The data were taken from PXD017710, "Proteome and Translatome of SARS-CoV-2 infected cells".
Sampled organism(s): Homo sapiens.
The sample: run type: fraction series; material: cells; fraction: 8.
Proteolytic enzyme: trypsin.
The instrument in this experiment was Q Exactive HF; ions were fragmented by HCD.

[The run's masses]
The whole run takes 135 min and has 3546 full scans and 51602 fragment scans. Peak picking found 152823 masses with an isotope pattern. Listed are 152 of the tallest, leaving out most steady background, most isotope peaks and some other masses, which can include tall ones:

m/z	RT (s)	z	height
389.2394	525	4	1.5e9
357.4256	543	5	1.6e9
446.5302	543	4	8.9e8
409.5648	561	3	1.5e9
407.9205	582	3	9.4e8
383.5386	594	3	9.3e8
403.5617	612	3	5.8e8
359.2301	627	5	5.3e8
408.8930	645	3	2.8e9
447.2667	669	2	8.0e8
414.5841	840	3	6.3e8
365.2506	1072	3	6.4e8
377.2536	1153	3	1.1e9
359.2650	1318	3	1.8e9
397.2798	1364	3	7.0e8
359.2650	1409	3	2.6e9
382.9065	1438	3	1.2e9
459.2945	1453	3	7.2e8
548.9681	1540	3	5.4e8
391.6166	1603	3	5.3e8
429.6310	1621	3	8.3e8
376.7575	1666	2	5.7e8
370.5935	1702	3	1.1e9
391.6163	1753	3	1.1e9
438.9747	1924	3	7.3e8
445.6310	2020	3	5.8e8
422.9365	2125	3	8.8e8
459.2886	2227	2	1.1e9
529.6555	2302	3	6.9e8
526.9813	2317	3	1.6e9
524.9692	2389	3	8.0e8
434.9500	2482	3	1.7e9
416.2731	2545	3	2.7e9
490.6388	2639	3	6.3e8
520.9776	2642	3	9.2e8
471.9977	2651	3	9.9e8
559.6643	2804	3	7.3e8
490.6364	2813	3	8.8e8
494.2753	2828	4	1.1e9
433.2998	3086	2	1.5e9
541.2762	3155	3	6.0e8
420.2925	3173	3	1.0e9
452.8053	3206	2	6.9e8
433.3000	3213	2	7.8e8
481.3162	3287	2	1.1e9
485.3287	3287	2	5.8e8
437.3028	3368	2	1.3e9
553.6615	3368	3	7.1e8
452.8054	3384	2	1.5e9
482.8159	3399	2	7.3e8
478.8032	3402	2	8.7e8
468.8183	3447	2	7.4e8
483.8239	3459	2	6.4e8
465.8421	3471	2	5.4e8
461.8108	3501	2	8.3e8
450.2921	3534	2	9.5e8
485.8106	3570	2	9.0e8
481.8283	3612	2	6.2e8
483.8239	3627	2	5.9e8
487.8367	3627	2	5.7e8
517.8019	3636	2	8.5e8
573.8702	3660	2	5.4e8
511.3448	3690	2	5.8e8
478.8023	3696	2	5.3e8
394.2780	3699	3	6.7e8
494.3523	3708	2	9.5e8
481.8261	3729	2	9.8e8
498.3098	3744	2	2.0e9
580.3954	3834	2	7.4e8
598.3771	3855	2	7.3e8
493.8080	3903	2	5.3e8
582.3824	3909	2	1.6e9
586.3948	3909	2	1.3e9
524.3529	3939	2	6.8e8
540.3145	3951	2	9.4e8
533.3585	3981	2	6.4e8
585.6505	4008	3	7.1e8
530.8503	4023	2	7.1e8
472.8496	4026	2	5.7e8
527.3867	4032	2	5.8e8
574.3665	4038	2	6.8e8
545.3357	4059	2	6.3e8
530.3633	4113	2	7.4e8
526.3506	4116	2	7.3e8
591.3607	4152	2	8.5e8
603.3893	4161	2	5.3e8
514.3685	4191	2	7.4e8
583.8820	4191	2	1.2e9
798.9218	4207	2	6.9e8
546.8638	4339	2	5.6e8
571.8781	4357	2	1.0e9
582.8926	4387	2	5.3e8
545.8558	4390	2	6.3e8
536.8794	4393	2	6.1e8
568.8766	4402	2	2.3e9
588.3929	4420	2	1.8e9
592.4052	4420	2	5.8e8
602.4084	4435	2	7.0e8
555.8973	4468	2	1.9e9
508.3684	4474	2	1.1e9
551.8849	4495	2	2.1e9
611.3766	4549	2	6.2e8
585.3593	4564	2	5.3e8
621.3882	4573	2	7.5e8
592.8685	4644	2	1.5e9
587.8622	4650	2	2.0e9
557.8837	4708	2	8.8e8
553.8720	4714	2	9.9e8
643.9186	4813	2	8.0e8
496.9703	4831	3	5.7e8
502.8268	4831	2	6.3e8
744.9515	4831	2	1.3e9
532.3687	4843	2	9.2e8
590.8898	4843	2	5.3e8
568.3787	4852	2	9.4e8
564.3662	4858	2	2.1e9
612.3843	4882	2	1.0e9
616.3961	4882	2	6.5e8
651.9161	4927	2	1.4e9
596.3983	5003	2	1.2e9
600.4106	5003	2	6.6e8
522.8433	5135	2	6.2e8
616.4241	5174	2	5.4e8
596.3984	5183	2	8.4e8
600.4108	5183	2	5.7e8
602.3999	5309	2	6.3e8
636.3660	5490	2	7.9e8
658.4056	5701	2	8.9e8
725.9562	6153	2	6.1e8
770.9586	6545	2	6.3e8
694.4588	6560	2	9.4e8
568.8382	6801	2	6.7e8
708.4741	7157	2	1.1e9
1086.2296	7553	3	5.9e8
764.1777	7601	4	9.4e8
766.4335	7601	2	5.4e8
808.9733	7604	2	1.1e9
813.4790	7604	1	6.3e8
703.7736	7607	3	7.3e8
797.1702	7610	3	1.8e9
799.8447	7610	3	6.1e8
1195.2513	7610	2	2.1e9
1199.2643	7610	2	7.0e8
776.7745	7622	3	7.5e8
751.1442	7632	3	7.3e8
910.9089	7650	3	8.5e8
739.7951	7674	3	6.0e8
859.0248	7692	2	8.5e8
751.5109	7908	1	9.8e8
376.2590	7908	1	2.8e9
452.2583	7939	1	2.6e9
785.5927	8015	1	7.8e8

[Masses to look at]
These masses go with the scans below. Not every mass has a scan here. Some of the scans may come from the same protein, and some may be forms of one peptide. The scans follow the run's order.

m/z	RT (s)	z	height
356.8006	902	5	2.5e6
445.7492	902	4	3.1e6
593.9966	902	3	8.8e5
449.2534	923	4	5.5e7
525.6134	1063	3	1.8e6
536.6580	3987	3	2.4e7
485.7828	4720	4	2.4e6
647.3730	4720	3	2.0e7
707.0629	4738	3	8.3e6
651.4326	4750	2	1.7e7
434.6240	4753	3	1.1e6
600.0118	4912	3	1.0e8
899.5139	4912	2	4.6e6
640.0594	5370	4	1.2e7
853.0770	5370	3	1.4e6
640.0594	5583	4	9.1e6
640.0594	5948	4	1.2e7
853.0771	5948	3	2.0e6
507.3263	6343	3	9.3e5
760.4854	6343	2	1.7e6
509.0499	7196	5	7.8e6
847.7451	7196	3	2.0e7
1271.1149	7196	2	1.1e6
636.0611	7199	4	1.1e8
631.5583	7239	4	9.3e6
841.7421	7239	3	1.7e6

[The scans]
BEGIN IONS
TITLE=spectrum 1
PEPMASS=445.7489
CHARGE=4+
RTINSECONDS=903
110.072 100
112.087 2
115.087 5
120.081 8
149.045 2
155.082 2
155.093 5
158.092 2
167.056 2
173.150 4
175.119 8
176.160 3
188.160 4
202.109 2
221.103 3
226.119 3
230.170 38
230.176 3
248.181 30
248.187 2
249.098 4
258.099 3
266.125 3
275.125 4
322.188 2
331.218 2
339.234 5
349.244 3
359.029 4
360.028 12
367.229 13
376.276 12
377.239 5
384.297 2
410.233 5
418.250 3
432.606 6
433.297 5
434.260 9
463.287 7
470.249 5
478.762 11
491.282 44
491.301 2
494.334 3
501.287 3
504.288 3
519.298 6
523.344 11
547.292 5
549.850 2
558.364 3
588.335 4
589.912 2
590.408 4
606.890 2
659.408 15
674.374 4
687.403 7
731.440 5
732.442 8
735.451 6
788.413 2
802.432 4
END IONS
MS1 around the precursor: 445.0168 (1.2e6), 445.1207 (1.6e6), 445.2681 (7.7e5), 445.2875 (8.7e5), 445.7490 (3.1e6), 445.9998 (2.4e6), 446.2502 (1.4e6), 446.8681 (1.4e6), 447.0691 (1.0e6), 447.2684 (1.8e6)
ID: [TMT6plex]-FGGPVHHQAQR[Methyl]FR
Assignment confidence: 85%
Other contenders: another sequence or form [15%]
Annotated peaks:
y1 175.119
y2 322.188
y6²⁺ 410.233
y7²⁺ 478.762
y8²⁺ 547.292
b1 377.239
b2 434.260
b3 491.282
b4 588.335
b5 687.403
y1-NH3 158.092
y5-NH3 674.374
y6-NH3 802.432
y7-NH3²⁺ 470.249
a1 349.244
a3 463.287
a5 659.408
int(GP) 155.082
int(HQ) 266.125
int(HH) 275.125
imm(H) 110.072
imm(R-NH3) 112.087
imm(F) 120.081
tag ion 230.170

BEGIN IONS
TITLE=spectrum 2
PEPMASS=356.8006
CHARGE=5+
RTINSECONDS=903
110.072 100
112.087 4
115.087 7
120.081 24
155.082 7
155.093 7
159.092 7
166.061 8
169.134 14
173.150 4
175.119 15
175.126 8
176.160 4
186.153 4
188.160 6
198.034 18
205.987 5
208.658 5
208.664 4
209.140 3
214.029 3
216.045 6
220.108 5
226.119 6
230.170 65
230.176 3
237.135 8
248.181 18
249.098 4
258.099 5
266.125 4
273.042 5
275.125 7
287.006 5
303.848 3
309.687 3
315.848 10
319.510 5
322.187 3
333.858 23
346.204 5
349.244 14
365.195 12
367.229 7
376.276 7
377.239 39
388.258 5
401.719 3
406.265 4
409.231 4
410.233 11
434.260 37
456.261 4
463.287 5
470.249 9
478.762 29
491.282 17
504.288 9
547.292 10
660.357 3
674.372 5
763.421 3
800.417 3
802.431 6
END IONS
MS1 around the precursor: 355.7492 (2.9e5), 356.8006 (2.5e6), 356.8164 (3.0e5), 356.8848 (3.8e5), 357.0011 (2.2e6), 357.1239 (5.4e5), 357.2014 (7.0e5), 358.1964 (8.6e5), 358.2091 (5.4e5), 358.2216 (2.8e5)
The same neutral mass as scan 1, at another charge and at about the same time. The peaks in common include that scan's b1, b2, b3, y1, y2, y6²⁺, y7²⁺ and y8²⁺.
ID: [TMT6plex]-FGGPVHHQAQR[Methyl]FR
Assignment confidence: 85%
Other contenders: another sequence or form [15%]
Annotated peaks:
y1 175.119
y2 322.187
y5²⁺ 346.204
y6²⁺ 410.233
y7²⁺ 478.762
y7³⁺ 319.510
y8²⁺ 547.292
y8³⁺ 365.195
b1 377.239
b2 434.260
b3 491.282
y5-NH3 674.372
y6-NH3 802.431
y6-NH3²⁺ 401.719
y7-NH3²⁺ 470.249
a1 349.244
a2 406.265
a3 463.287
int(GP) 155.082
int(VH-CO) 209.140
int(VH) 237.135
int(HQ) 266.125
int(HH) 275.125
imm(H) 110.072
imm(R-NH3) 112.087
imm(F) 120.081
tag ion 230.170

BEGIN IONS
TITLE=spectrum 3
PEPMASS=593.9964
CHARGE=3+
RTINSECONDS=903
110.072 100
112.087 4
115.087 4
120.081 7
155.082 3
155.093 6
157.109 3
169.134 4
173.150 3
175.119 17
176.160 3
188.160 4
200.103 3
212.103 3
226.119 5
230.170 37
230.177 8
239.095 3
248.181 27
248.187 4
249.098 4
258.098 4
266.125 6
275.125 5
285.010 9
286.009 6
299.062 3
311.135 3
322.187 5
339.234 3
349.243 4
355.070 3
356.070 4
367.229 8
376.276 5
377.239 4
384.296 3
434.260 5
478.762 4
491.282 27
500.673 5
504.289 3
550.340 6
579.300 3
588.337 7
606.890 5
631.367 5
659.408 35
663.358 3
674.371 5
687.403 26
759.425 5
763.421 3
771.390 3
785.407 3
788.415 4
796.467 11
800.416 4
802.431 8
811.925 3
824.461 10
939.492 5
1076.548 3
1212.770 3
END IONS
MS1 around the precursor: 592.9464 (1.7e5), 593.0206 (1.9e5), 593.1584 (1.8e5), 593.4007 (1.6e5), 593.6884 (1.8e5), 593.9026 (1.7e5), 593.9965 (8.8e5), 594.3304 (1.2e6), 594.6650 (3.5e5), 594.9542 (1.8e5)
The same neutral mass as scan 2, in a different charge state and at about the same time. The peaks in common include scan 2's b1, b2, b3, y1, y2 and y7²⁺.
ID: [TMT6plex]-FGGPVHHQAQR[Methyl]FR
Assignment confidence: 85%
Other contenders: another sequence or form [15%]
Annotated peaks:
y1 175.119
y2 322.187
y7²⁺ 478.762
b1 377.239
b2 434.260
b3 491.282
b4 588.337
b5 687.403
b6 824.461
y1-H2O 157.109
y5-NH3 674.371
y6-NH3 802.431
y7-NH3 939.492
y8-NH3 1076.548
a1 349.243
a5 659.408
a6 796.467
int(GP) 155.082
int(QA) 200.103
int(GGP) 212.103
int(HQ) 266.125
int(HH) 275.125
imm(H) 110.072
imm(R-NH3) 112.087
imm(F) 120.081
tag ion 230.170

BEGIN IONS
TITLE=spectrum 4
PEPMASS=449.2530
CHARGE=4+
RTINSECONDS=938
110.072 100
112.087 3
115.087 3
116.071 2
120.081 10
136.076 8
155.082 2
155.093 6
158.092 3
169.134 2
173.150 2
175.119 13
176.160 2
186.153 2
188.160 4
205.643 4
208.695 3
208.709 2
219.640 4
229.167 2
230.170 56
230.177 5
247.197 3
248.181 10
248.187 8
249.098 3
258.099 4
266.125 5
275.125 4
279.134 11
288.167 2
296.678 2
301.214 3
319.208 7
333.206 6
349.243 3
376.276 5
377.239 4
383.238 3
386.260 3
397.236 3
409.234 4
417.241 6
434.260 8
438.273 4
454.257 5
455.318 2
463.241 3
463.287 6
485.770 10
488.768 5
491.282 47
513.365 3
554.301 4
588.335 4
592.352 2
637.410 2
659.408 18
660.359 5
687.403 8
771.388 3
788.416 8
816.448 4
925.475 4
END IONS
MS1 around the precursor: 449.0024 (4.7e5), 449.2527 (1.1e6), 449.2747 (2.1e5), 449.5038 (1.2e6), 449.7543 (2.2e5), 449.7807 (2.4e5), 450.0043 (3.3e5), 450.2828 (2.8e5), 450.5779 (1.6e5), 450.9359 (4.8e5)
Compared with scan 3, the neutral mass is about 14.02 Da heavier. Recurring here: that scan's b1, b2, b3, b4, b5 and y1. Moved by the same mass, divided by the ion's charge: that scan's y7²⁺ to 485.770.
ID: [TMT6plex]-FGGPVHHQAQR[Dimethyl]FR
Assignment confidence: 70%
Other contenders: another sequence or form [30%]
Annotated peaks:
y1 175.119
y6²⁺ 417.241
y7²⁺ 485.770
y8²⁺ 554.301
b1 377.239
b2 434.260
b3 491.282
b4 588.335
b5 687.403
y1-NH3 158.092
y6-NH3 816.448
a1 349.243
a3 463.287
a5 659.408
int(GP) 155.082
int(HQ) 266.125
int(HH) 275.125
imm(H) 110.072
imm(R-NH3) 112.087
imm(F) 120.081
tag ion 230.170

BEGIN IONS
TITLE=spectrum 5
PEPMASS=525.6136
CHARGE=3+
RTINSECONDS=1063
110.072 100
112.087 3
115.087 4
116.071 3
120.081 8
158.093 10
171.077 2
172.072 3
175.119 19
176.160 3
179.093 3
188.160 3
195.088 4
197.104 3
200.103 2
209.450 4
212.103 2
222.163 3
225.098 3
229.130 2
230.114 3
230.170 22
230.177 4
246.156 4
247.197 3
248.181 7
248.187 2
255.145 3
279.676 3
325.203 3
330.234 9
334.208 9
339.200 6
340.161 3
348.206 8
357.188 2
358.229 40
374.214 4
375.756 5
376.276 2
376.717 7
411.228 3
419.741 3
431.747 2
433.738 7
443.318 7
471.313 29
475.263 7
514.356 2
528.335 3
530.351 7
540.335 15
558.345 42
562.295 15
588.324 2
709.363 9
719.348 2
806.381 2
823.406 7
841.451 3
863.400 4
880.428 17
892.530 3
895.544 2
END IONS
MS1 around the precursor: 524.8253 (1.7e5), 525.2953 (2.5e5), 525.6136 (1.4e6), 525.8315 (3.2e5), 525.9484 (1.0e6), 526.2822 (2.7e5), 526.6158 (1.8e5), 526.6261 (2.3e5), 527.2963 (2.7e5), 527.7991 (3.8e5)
ID: [TMT6plex]-QISHGNFSTQAR
Assignment confidence: 99%
Annotated peaks:
y1 175.119
y2 246.156
y3 374.214
y4 475.263
y5 562.295
y6 709.363
y7 823.406
y8 880.428
b1 358.229
b2 471.313
b3 558.345
b4²⁺ 348.206
b5²⁺ 376.717
b6²⁺ 433.738
y1-NH3 158.093
y2-NH3 229.130
y3-NH3 357.188
y7-NH3 806.381
y8-NH3 863.400
b3-H2O 540.335
b4-H2O²⁺ 339.200
a1 330.234
a2 443.318
a3 530.351
int(GN) 172.072
int(HG) 195.088
int(SH-CO) 197.104
int(QA) 200.103
int(TQ-H2O) 212.103
int(SH) 225.098
int(TQ) 230.114
imm(H) 110.072
imm(R-NH3) 112.087
imm(F) 120.081
tag ion 230.170

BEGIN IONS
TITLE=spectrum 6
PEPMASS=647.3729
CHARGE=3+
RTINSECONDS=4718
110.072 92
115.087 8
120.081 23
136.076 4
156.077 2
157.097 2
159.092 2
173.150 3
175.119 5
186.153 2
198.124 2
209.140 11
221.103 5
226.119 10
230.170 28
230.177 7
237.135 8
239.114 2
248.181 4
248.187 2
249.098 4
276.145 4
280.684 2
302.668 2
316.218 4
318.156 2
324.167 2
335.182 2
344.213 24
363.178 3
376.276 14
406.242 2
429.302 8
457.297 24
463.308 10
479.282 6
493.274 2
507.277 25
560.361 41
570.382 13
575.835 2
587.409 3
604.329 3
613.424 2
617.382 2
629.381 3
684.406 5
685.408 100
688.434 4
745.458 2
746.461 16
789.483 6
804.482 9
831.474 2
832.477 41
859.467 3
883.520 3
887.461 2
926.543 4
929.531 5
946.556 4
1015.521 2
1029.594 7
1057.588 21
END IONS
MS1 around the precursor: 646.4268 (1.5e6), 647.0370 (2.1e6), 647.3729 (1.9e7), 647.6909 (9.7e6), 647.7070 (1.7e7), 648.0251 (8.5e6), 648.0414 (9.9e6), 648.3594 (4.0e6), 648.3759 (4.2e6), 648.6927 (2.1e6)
ID: [TMT6plex]-NILDFPQHVSPSK[TMT6plex]
Assignment confidence: 99%
Annotated peaks:
y1 376.276
y2 463.308
y3 560.361
y3²⁺ 280.684
y5 746.461
y6 883.520
b1 344.213
b2 457.297
b3 570.382
b4 685.408
b5 832.477
b6 929.531
b7 1057.588
y4-H2O 629.381
a1 316.218
a2 429.302
a5 804.482
a7 1029.594
int(PQ-CO) 198.124
int(HV-CO) 209.140
int(PQ) 226.119
int(HV) 237.135
int(HVS) 324.167
int(PQH) 363.178
imm(H) 110.072
imm(F) 120.081
tag ion 230.170
Probably mixed in: [TMT6plex]-NYPPWQHTTLSVLR/3 at m/z 647.69, with y1 175.119, b2 507.277, b3 604.329, y6 688.434, y7 789.483, b5 887.461, y8 926.543, b6 1015.521

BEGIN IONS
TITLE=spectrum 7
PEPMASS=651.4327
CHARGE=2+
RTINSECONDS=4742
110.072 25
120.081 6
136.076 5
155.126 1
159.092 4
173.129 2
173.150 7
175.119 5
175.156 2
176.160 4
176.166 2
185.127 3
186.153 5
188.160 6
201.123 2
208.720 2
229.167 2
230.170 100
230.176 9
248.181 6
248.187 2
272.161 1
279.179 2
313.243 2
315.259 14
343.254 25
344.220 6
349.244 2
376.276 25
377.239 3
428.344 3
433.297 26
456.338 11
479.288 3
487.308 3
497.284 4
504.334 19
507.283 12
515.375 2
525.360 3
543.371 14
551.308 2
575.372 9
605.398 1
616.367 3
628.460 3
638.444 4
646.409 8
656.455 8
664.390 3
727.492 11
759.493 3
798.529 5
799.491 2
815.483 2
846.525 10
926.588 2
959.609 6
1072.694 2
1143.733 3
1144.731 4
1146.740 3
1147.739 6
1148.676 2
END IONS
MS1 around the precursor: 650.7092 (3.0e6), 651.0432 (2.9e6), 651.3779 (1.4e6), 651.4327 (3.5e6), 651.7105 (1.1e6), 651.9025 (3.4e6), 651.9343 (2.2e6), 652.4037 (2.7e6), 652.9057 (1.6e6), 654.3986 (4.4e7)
ID: [TMT6plex]-LISLAAQK[TMT6plex]
Assignment confidence: 99%
Annotated peaks:
y1 376.276
y2 504.334
y3 575.372
y4 646.409
y5 759.493
y6 846.525
y7 959.609
b1 343.254
b2 456.338
b3 543.371
b4 656.455
b5 727.492
b6 798.529
b7 926.588
y2-NH3 487.308
b3-H2O 525.360
b4-H2O 638.444
a1 315.259
a2 428.344
a3 515.375
a4 628.460
int(SLA) 272.161
tag ion 230.170

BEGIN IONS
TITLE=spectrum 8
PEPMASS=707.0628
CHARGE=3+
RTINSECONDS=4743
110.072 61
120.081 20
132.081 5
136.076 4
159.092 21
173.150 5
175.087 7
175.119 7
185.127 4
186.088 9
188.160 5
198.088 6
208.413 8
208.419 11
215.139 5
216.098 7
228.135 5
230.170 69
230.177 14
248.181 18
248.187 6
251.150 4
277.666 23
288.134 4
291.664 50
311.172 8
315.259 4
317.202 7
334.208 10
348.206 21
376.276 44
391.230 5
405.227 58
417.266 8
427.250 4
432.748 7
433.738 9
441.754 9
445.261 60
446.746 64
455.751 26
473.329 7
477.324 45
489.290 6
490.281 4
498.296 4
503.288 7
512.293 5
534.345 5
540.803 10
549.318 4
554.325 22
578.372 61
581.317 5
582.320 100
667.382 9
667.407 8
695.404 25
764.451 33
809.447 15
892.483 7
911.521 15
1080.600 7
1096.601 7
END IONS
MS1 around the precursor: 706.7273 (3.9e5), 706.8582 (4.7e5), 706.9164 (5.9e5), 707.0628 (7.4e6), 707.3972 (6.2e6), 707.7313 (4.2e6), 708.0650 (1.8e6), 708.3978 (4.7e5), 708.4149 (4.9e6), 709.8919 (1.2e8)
ID: [TMT6plex]-SQHINTLGQFWTTK[TMT6plex]
Assignment confidence: 99%
Annotated peaks:
y1 376.276
y2 477.324
y3 578.372
y4 764.451
y5 911.521
y7 1096.601
b1 317.202
b2 445.261
b3 582.320
b3²⁺ 291.664
b4 695.404
b4²⁺ 348.206
b5 809.447
b5²⁺ 405.227
b6²⁺ 455.751
b7²⁺ 512.293
b8 1080.600
b8²⁺ 540.803
b2-H2O 427.250
b6-H2O 892.483
b6-H2O²⁺ 446.746
b7-H2O²⁺ 503.288
a2 417.266
a3 554.325
a4 667.407
int(GQ) 186.088
int(NT-H2O) 198.088
int(TL) 215.139
int(NT) 216.098
int(IN) 228.135
int(HI) 251.150
int(WT) 288.134
imm(H) 110.072
imm(F) 120.081
imm(W) 159.092
tag ion 230.170

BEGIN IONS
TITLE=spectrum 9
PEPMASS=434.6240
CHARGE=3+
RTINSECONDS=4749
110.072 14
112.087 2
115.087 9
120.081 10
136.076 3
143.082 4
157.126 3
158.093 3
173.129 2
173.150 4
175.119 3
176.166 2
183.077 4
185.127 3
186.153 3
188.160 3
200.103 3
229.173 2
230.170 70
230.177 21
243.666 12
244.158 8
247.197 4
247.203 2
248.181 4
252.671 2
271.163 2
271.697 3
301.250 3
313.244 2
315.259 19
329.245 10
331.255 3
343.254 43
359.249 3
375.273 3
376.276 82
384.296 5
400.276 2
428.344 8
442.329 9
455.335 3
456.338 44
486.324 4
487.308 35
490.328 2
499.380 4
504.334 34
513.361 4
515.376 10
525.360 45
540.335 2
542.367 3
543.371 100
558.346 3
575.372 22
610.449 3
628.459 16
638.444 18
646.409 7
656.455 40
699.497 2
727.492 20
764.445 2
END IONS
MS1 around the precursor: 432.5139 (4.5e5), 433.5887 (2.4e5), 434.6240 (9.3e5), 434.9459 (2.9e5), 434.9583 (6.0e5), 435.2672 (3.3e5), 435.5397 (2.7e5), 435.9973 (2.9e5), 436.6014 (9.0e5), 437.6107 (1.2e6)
Same neutral mass as scan 7, in a different charge state and at about the same time. Shared peaks include scan 7's b2, b3, b4, b5, y1, y2, y3 and y4.
ID: [TMT6plex]-LISLAAQK[TMT6plex]
Assignment confidence: 99%
Annotated peaks:
y1 376.276
y2 504.334
y2²⁺ 252.671
y3 575.372
y4 646.409
b1 343.254
b2 456.338
b3 543.371
b4 656.455
b5 727.492
y1-NH3 359.249
y2-H2O 486.324
y2-NH3 487.308
y2-NH3²⁺ 244.158
y3-NH3 558.346
b3-H2O 525.360
b4-H2O 638.444
a1 315.259
a2 428.344
a3 515.376
a4 628.459
a5 699.497
int(AA-CO) 115.087
int(AA) 143.082
int(LA) 185.127
int(AQ) 200.103
tag ion 230.170

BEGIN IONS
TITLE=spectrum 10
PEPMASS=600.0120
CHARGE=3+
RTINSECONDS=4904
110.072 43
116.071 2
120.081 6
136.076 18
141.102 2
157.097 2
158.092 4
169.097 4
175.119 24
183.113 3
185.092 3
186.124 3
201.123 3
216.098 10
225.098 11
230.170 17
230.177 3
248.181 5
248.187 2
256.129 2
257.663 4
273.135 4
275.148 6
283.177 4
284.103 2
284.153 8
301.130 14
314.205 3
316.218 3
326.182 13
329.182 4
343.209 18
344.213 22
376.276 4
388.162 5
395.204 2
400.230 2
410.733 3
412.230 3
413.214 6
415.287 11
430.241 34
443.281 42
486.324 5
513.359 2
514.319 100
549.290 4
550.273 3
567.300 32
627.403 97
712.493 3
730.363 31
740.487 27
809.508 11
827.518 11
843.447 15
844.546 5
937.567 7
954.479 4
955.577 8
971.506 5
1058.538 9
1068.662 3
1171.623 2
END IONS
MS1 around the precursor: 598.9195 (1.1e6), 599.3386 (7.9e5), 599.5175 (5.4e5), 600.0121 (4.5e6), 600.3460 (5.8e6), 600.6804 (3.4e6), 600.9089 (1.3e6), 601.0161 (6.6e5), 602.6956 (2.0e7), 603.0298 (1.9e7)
ID: [TMT6plex]-NVALLSQLYHSPAR
Assignment confidence: 99%
Annotated peaks:
y1 175.119
y3 343.209
y4 430.241
y5 567.300
y5²⁺ 284.153
y6 730.363
y7 843.447
y8 971.506
y9 1058.538
y10 1171.623
b1 344.213
b2 443.281
b3 514.319
b4 627.403
b5 740.487
b6 827.518
b7 955.577
b8 1068.662
y1-NH3 158.092
y3-NH3 326.182
y4-H2O 412.230
y4-NH3 413.214
y5-H2O 549.290
y5-NH3 550.273
y5-H2O²⁺ 275.148
y8-NH3 954.479
b6-H2O 809.508
b7-H2O 937.567
a1 316.218
a2 415.287
a3 486.324
a5 712.493
int(PA-CO) 141.102
int(SP-CO) 157.097
int(PA) 169.097
int(LS-H2O) 183.113
int(SP) 185.092
int(LS) 201.123
int(SQ) 216.098
int(HS) 225.098
int(SPA) 256.129
int(YH-CO) 273.135
int(YH) 301.130
int(LLS) 314.205
int(LSQ) 329.182
int(YHS) 388.162
imm(H) 110.072
imm(Y) 136.076
tag ion 230.170

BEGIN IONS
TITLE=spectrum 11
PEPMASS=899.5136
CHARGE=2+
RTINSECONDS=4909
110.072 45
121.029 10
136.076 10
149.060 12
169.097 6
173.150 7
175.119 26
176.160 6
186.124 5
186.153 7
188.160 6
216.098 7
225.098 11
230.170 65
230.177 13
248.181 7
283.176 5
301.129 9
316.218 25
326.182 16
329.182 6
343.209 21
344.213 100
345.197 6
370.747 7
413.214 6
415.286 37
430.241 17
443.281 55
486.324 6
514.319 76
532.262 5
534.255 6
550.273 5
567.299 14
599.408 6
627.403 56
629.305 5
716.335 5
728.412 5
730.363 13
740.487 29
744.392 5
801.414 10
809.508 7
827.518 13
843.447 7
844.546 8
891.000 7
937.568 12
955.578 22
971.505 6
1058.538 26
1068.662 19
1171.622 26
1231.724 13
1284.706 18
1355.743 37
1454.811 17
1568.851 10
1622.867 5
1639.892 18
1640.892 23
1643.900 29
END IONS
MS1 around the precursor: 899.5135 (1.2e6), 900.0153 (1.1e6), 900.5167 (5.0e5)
Same neutral mass as scan 10, in a different charge state and at about the same time. Shared peaks include that scan's y3, y4, y5, y6, y7, y8, y9 and y10.
ID: [TMT6plex]-NVALLSQLYHSPAR
Assignment confidence: 99%
Annotated peaks:
y1 175.119
y3 343.209
y4 430.241
y5 567.299
y6 730.363
y7 843.447
y8 971.505
y9 1058.538
y10 1171.622
y11 1284.706
y12 1355.743
y13 1454.811
b1 344.213
b2 443.281
b3 514.319
b4 627.403
b5 740.487
b6 827.518
b7 955.578
b8 1068.662
b9 1231.724
b11²⁺ 728.412
y3-NH3 326.182
y4-NH3 413.214
y5-NH3 550.273
b6-H2O 809.508
b7-H2O 937.568
a1 316.218
a2 415.286
a3 486.324
a4 599.408
parent-NH3²⁺ 891.000
int(PA) 169.097
int(SQ) 216.098
int(HS) 225.098
int(YH) 301.129
int(LSQ) 329.182
imm(H) 110.072
imm(Y) 136.076
tag ion 230.170

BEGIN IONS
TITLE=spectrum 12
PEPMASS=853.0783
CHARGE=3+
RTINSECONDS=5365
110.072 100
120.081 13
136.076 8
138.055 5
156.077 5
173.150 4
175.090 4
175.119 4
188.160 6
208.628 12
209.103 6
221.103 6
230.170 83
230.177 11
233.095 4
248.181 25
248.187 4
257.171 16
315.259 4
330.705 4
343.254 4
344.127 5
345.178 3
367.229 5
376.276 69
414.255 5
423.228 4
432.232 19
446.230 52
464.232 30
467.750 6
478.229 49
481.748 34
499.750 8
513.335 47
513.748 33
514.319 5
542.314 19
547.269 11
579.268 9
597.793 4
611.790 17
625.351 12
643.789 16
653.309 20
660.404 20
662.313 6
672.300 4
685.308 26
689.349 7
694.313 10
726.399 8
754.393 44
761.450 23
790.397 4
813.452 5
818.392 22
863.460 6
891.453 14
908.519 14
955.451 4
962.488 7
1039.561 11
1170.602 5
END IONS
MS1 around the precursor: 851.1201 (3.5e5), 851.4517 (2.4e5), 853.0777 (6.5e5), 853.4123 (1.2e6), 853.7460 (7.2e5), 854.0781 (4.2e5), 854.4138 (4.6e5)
ID: [TMT6plex]-PSQM[Oxidation]EHAMETMMFTFHK[TMT6plex]
Assignment confidence: 99%
Annotated peaks:
y1 376.276
y2 513.335
y2²⁺ 257.171
y3 660.404
y3²⁺ 330.705
y4 761.450
y5 908.519
y6 1039.561
y7 1170.602
b2 414.255
b3 542.314
b4 689.349
b5 818.392
b6 955.451
b6²⁺ 478.229
b7²⁺ 513.748
b8²⁺ 579.268
b9²⁺ 643.789
b10²⁺ 694.313
b4-CH4SO 625.351
b5-CH4SO 754.393
b6-CH4SO 891.453
b7-CH4SO 962.488
b10-H2O²⁺ 685.308
a3 514.319
a5 790.397
int(HA) 209.103
int(TM) 233.095
imm(H) 110.072
imm(F) 120.081
tag ion 230.170

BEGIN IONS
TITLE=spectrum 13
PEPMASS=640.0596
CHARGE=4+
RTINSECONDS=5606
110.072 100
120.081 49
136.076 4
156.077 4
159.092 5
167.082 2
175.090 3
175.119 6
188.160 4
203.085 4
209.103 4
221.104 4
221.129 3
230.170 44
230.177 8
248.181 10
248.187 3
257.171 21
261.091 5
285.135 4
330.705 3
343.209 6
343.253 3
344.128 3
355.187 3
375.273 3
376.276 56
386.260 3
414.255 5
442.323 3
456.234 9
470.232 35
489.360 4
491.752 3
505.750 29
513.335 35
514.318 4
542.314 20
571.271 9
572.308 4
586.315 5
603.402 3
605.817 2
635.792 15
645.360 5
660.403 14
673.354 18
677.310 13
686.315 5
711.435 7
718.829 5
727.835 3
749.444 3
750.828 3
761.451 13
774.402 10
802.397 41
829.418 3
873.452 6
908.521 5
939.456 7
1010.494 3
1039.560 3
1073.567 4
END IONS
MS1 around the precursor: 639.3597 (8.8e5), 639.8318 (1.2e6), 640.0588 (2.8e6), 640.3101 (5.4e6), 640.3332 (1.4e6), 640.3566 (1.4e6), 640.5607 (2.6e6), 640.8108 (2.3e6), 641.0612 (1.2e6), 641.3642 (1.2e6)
Same neutral mass as scan 12, in a different charge state, but 4 min later. A modification may sit on another residue here, which would move the fragments between the two sites. Shared peaks include scan 12's y1, y2, y2²⁺, y3, y3²⁺, y4, y5 and y6.
ID: [TMT6plex]-PSQMEHAMETM[Oxidation]MFTFHK[TMT6plex]
Assignment confidence: 90%
Other contenders: [TMT6plex]-PSQMEHAMETMM[Oxidation]FTFHK[TMT6plex] [5%]
Same sequence; the site is what is uncertain.
Annotated peaks under the best match:
y1 376.276
y2 513.335
y2²⁺ 257.171
y3 660.403
y3²⁺ 330.705
y4 761.451
y5 908.521
y6 1039.560
b2 414.255
b3 542.314
b4 673.354
b5 802.397
b6 939.456
b6²⁺ 470.232
b7 1010.494
b7²⁺ 505.750
b8²⁺ 571.271
b9²⁺ 635.792
b10²⁺ 686.315
b10-H2O²⁺ 677.310
b11-H2O²⁺ 750.828
a2 386.260
a3 514.318
a4 645.360
a5 774.402
int(AM-CO) 175.090
int(AM) 203.085
int(HA) 209.103
int(ME) 261.091
int(FH) 285.135
imm(H) 110.072
imm(F) 120.081
tag ion 230.170

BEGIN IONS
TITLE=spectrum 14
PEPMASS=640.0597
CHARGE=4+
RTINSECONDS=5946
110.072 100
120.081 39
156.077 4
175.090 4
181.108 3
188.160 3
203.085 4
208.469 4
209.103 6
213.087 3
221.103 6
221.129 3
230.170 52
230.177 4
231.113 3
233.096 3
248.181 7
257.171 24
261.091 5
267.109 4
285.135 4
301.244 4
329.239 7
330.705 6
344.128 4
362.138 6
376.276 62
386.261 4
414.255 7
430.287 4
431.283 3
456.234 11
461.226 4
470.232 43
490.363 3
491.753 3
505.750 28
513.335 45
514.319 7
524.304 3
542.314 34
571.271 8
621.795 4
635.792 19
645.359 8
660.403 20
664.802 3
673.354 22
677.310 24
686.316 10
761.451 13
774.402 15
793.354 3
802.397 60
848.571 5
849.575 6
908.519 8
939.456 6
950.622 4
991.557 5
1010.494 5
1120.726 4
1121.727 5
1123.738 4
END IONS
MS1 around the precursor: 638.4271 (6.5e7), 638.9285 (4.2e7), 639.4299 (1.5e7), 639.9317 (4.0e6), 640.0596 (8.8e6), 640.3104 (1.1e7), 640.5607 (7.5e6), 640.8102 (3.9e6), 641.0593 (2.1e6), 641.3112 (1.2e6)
The same precursor as scan 13, but 6 min later. A modification may sit on another residue here, which would move the fragments between the two sites. Shared peaks include that scan's b10²⁺, y1, y2, y2²⁺, y3, y3²⁺, y4 and y5.
ID: [TMT6plex]-PSQMEHAMETMM[Oxidation]FTFHK[TMT6plex]
Assignment confidence: 50%
Other contenders: [TMT6plex]-PSQMEHAMETM[Oxidation]MFTFHK[TMT6plex] [45%]
Same sequence; the site is what is uncertain.
Annotated peaks under the best match:
y1 376.276
y2 513.335
y2²⁺ 257.171
y3 660.403
y3²⁺ 330.705
y4 761.451
y5 908.519
b2 414.255
b3 542.314
b4 673.354
b5 802.397
b6 939.456
b6²⁺ 470.232
b7 1010.494
b7²⁺ 505.750
b8²⁺ 571.271
b9²⁺ 635.792
b10²⁺ 686.316
y6-CH4SO 991.557
b3-H2O 524.304
b6-H2O²⁺ 461.226
b10-H2O²⁺ 677.310
a2 386.261
a3 514.319
a4 645.359
a5 774.402
int(AM-CO) 175.090
int(HA-CO) 181.108
int(AM) 203.085
int(HA) 209.103
int(TM) 233.096
int(ME) 261.091
int(EH) 267.109
int(FH) 285.135
int(MET-H2O) 344.128
int(MET) 362.138
imm(H) 110.072
imm(F) 120.081
tag ion 230.170

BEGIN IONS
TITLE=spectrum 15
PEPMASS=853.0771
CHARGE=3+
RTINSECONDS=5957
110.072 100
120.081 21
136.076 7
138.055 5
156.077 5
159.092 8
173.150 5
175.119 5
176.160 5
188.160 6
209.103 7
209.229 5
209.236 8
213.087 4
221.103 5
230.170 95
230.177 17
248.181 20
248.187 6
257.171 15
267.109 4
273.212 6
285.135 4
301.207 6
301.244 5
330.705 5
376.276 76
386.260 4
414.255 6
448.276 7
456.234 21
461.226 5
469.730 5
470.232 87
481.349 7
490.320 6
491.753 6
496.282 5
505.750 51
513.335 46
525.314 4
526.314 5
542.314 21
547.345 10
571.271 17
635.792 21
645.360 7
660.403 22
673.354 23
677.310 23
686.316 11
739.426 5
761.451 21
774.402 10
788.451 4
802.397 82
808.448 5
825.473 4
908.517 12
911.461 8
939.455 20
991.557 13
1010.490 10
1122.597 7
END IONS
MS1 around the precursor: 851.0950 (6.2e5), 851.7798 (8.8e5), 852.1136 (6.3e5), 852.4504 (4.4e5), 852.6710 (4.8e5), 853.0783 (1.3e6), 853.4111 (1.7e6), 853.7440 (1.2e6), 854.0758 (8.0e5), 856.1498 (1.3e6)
Same neutral mass as scan 13, in a different charge state, but 6 min later. A modification may sit on another residue here, which would move the fragments between the two sites. The peaks in common include scan 13's b10²⁺, y1, y2, y2²⁺, y3, y3²⁺, y4 and y5.
ID: [TMT6plex]-PSQMEHAMETMM[Oxidation]FTFHK[TMT6plex]
Assignment confidence: 50%
Other contenders: [TMT6plex]-PSQMEHAMETM[Oxidation]MFTFHK[TMT6plex] [45%]
Same sequence; the site is what is uncertain.
Annotated peaks under the best match:
y1 376.276
y2 513.335
y2²⁺ 257.171
y3 660.403
y3²⁺ 330.705
y4 761.451
y5 908.517
b2 414.255
b3 542.314
b4 673.354
b5 802.397
b6 939.455
b6²⁺ 470.232
b7 1010.490
b7²⁺ 505.750
b8²⁺ 571.271
b9²⁺ 635.792
b10²⁺ 686.316
y6-CH4SO 991.557
y7-CH4SO 1122.597
b6-H2O²⁺ 461.226
b10-H2O²⁺ 677.310
a2 386.260
a4 645.360
a5 774.402
a6 911.461
int(HA) 209.103
int(EH) 267.109
int(FH) 285.135
imm(H) 110.072
imm(F) 120.081
tag ion 230.170

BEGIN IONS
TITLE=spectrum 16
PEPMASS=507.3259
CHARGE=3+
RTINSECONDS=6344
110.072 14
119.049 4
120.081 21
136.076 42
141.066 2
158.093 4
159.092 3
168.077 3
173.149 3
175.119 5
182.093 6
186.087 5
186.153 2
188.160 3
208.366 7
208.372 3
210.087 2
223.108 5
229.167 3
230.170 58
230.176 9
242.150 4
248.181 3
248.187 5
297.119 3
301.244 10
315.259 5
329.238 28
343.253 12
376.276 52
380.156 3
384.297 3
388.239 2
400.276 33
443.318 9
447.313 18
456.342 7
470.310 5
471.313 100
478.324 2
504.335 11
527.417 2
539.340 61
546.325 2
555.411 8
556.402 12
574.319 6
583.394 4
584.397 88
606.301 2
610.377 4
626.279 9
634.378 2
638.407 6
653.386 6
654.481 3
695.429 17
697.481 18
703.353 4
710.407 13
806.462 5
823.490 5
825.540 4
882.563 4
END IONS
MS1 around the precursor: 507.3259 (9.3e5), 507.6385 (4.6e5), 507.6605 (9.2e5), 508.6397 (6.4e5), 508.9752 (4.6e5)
ID: [TMT6plex]-VAAILQGVYK[TMT6plex]
Assignment confidence: 99%
Annotated peaks:
y1 376.276
y2 539.340
y3 638.407
y4 695.429
y5 823.490
b1 329.238
b2 400.276
b3 471.313
b4 584.397
b5 697.481
b6 825.540
b7 882.563
y5-NH3 806.462
a1 301.244
a3 443.318
a4 556.402
int(QG-CO) 158.093
int(QG) 186.087
int(LQ) 242.150
imm(Y) 136.076
tag ion 230.170

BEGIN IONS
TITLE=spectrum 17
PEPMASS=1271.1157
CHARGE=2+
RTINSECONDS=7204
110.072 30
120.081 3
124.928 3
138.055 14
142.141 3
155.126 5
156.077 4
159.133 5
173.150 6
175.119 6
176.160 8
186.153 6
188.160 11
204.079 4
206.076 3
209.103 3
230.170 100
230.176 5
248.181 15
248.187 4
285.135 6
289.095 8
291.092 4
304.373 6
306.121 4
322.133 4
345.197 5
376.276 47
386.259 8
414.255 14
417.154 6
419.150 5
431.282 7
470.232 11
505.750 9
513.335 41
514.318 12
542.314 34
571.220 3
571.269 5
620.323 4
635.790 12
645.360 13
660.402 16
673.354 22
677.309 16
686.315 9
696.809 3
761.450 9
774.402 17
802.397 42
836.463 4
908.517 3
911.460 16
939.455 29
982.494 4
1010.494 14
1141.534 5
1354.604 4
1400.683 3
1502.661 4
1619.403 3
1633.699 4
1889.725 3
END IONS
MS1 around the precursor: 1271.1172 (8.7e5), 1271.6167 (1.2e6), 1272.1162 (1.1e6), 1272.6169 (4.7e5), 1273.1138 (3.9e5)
Compared with scan 13, the neutral mass is about 15.99 Da lighter. Shared peaks include that scan's b8²⁺, b9²⁺, b10²⁺, y1, y2, y3, y4 and y5.
ID: [TMT6plex]-PSQMEHAMETMMFTFHK[TMT6plex]
Assignment confidence: 99%
Annotated peaks:
y1 376.276
y2 513.335
y3 660.402
y4 761.450
y5 908.517
y9 1400.683
b2 414.255
b3 542.314
b4 673.354
b5 802.397
b6 939.455
b7 1010.494
b8 1141.534
b8²⁺ 571.269
b9²⁺ 635.790
b10²⁺ 686.315
b11 1502.661
b12 1633.699
b10-NH3 1354.604
b10-H2O²⁺ 677.309
a2 386.259
a3 514.318
a4 645.360
a5 774.402
a6 911.460
a7 982.494
int(HA) 209.103
int(FH) 285.135
imm(H) 110.072
imm(F) 120.081
tag ion 230.170

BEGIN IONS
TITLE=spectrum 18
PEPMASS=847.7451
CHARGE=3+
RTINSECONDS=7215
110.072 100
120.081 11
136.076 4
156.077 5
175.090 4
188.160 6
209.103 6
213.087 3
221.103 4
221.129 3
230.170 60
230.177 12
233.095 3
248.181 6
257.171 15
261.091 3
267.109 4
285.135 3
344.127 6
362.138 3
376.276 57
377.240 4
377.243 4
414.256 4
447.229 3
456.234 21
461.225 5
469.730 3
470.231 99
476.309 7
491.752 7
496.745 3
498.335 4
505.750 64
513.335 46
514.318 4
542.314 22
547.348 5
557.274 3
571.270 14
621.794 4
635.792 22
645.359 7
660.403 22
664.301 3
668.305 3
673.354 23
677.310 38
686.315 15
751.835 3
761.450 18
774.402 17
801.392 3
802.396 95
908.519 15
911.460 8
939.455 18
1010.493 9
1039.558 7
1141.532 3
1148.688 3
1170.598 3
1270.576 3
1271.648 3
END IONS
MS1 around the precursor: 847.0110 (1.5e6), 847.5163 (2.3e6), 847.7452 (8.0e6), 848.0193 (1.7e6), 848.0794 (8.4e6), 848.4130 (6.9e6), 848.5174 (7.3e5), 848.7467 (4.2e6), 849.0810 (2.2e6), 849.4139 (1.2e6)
The same neutral mass as scan 17, in a different charge state and at about the same time. Recurring here: scan 17's b8²⁺, b9²⁺, b10²⁺, y1, y2, y3, y4 and y5.
ID: [TMT6plex]-PSQMEHAMETMMFTFHK[TMT6plex]
Assignment confidence: 99%
Annotated peaks:
y1 376.276
y2 513.335
y2²⁺ 257.171
y3 660.403
y4 761.450
y5 908.519
y6 1039.558
y7 1170.598
y8 1271.648
b2 414.256
b3 542.314
b4 673.354
b5 802.396
b6 939.455
b6²⁺ 470.231
b7 1010.493
b7²⁺ 505.750
b8 1141.532
b8²⁺ 571.270
b9 1270.576
b9²⁺ 635.792
b10²⁺ 686.315
b11²⁺ 751.835
b6-H2O²⁺ 461.225
b7-H2O²⁺ 496.745
b10-H2O²⁺ 677.310
a3 514.318
a4 645.359
a5 774.402
a6 911.460
int(HA) 209.103
int(TM) 233.095
int(ME) 261.091
int(EH) 267.109
int(FH) 285.135
int(MET-H2O) 344.127
int(MET) 362.138
imm(H) 110.072
imm(F) 120.081
tag ion 230.170

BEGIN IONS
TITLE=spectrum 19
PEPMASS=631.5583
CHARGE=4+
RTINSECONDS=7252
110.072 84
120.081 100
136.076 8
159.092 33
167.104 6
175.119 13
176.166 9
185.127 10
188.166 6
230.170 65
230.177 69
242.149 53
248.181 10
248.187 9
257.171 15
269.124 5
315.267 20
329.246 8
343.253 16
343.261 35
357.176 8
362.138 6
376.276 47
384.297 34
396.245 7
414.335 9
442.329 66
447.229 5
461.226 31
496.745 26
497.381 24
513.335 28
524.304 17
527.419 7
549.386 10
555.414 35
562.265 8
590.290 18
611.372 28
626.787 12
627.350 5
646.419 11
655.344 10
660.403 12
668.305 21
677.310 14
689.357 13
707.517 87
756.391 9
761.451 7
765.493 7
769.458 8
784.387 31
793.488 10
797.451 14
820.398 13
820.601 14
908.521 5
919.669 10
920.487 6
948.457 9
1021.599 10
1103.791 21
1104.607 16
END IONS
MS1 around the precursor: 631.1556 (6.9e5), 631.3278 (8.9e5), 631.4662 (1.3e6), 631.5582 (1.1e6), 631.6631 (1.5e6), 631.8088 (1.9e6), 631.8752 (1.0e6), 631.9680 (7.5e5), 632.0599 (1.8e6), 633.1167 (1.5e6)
Compared with scan 18, this peptide measures about 18.01 Da lighter. Recurring here: scan 18's y1, y2, y2²⁺, y3, y4 and y5. Shifted by that mass, divided by the ion's charge: that scan's b2 to 396.245, b3 to 524.304, b4 to 655.344, b5 to 784.387, b6²⁺ to 461.226.
ID: [TMT6plex]-PS[Dehydrated]QMEHAMETMMFTFHK[TMT6plex]
Assignment confidence: 85%
Other contenders: another sequence or form [15%]
Annotated peaks:
y1 376.276
y2 513.335
y2²⁺ 257.171
y3 660.403
y4 761.451
y5 908.521
b2 396.245
b3 524.304
b4 655.344
b5 784.387
b6²⁺ 461.226
b7²⁺ 496.745
b8²⁺ 562.265
b9²⁺ 626.787
b10²⁺ 677.310
b10-H2O²⁺ 668.305
a4 627.350
a5 756.391
int(MET) 362.138
imm(H) 110.072
imm(F) 120.081
tag ion 230.170

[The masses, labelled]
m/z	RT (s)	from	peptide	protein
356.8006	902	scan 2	[TMT6plex]-FGGPVHHQAQR[Methyl]FR	ELAVL1
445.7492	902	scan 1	[TMT6plex]-FGGPVHHQAQR[Methyl]FR	ELAVL1
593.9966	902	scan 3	[TMT6plex]-FGGPVHHQAQR[Methyl]FR	ELAVL1
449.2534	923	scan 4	[TMT6plex]-FGGPVHHQAQR[Dimethyl]FR (uncertain)	ELAVL1, if the peptide is right
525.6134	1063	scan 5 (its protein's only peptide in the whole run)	[TMT6plex]-QISHGNFSTQAR	TUFT1 (rests on one peptide)
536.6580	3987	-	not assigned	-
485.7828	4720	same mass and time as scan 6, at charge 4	[TMT6plex]-NILDFPQHVSPSK[TMT6plex]	THOP1
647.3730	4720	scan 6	[TMT6plex]-NILDFPQHVSPSK[TMT6plex]	THOP1
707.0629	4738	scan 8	[TMT6plex]-SQHINTLGQFWTTK[TMT6plex]	DHRS3
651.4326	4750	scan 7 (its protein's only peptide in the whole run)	[TMT6plex]-LISLAAQK[TMT6plex]	TAF10 (rests on one peptide)
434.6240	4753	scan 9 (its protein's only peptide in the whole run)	[TMT6plex]-LISLAAQK[TMT6plex]	TAF10 (rests on one peptide)
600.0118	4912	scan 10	[TMT6plex]-NVALLSQLYHSPAR	ELAVL1
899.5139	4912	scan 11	[TMT6plex]-NVALLSQLYHSPAR	ELAVL1
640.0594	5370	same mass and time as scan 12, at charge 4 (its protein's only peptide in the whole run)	[TMT6plex]-PSQM[Oxidation]EHAMETMMFTFHK[TMT6plex]	S100A10 (rests on one peptide)
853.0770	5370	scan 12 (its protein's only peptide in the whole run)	[TMT6plex]-PSQM[Oxidation]EHAMETMMFTFHK[TMT6plex]	S100A10 (rests on one peptide)
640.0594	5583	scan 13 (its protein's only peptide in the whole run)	[TMT6plex]-PSQMEHAMETM[Oxidation]MFTFHK[TMT6plex] (site uncertain)	S100A10 (rests on one peptide)
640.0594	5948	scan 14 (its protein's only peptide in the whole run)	[TMT6plex]-PSQMEHAMETMM[Oxidation]FTFHK[TMT6plex] (site uncertain)	S100A10 (rests on one peptide)
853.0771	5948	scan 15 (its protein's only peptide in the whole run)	[TMT6plex]-PSQMEHAMETMM[Oxidation]FTFHK[TMT6plex] (site uncertain)	S100A10 (rests on one peptide)
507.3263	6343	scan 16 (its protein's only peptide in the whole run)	[TMT6plex]-VAAILQGVYK[TMT6plex]	ACAD10 (rests on one peptide)
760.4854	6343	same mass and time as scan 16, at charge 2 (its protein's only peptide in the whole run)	[TMT6plex]-VAAILQGVYK[TMT6plex]	ACAD10 (rests on one peptide)
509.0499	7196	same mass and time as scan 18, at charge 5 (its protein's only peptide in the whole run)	[TMT6plex]-PSQMEHAMETMMFTFHK[TMT6plex]	S100A10 (rests on one peptide)
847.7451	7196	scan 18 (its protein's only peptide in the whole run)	[TMT6plex]-PSQMEHAMETMMFTFHK[TMT6plex]	S100A10 (rests on one peptide)
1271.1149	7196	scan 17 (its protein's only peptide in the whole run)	[TMT6plex]-PSQMEHAMETMMFTFHK[TMT6plex]	S100A10 (rests on one peptide)
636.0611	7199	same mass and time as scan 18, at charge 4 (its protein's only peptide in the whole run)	[TMT6plex]-PSQMEHAMETMMFTFHK[TMT6plex]	S100A10 (rests on one peptide)
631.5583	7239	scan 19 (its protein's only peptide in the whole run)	[TMT6plex]-PS[Dehydrated]QMEHAMETMMFTFHK[TMT6plex]	S100A10 (rests on one peptide)
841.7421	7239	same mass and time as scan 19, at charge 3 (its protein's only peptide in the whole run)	[TMT6plex]-PS[Dehydrated]QMEHAMETMMFTFHK[TMT6plex]	S100A10 (rests on one peptide)

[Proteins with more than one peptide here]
- Scans 1, 2, 3, 10 and 11: 2 peptides of ELAV-like protein 1 (ELAVL1, Q15717). These scans cover residues 192-205 and 207-219 of its 326 residues. Scan 4 may belong here too.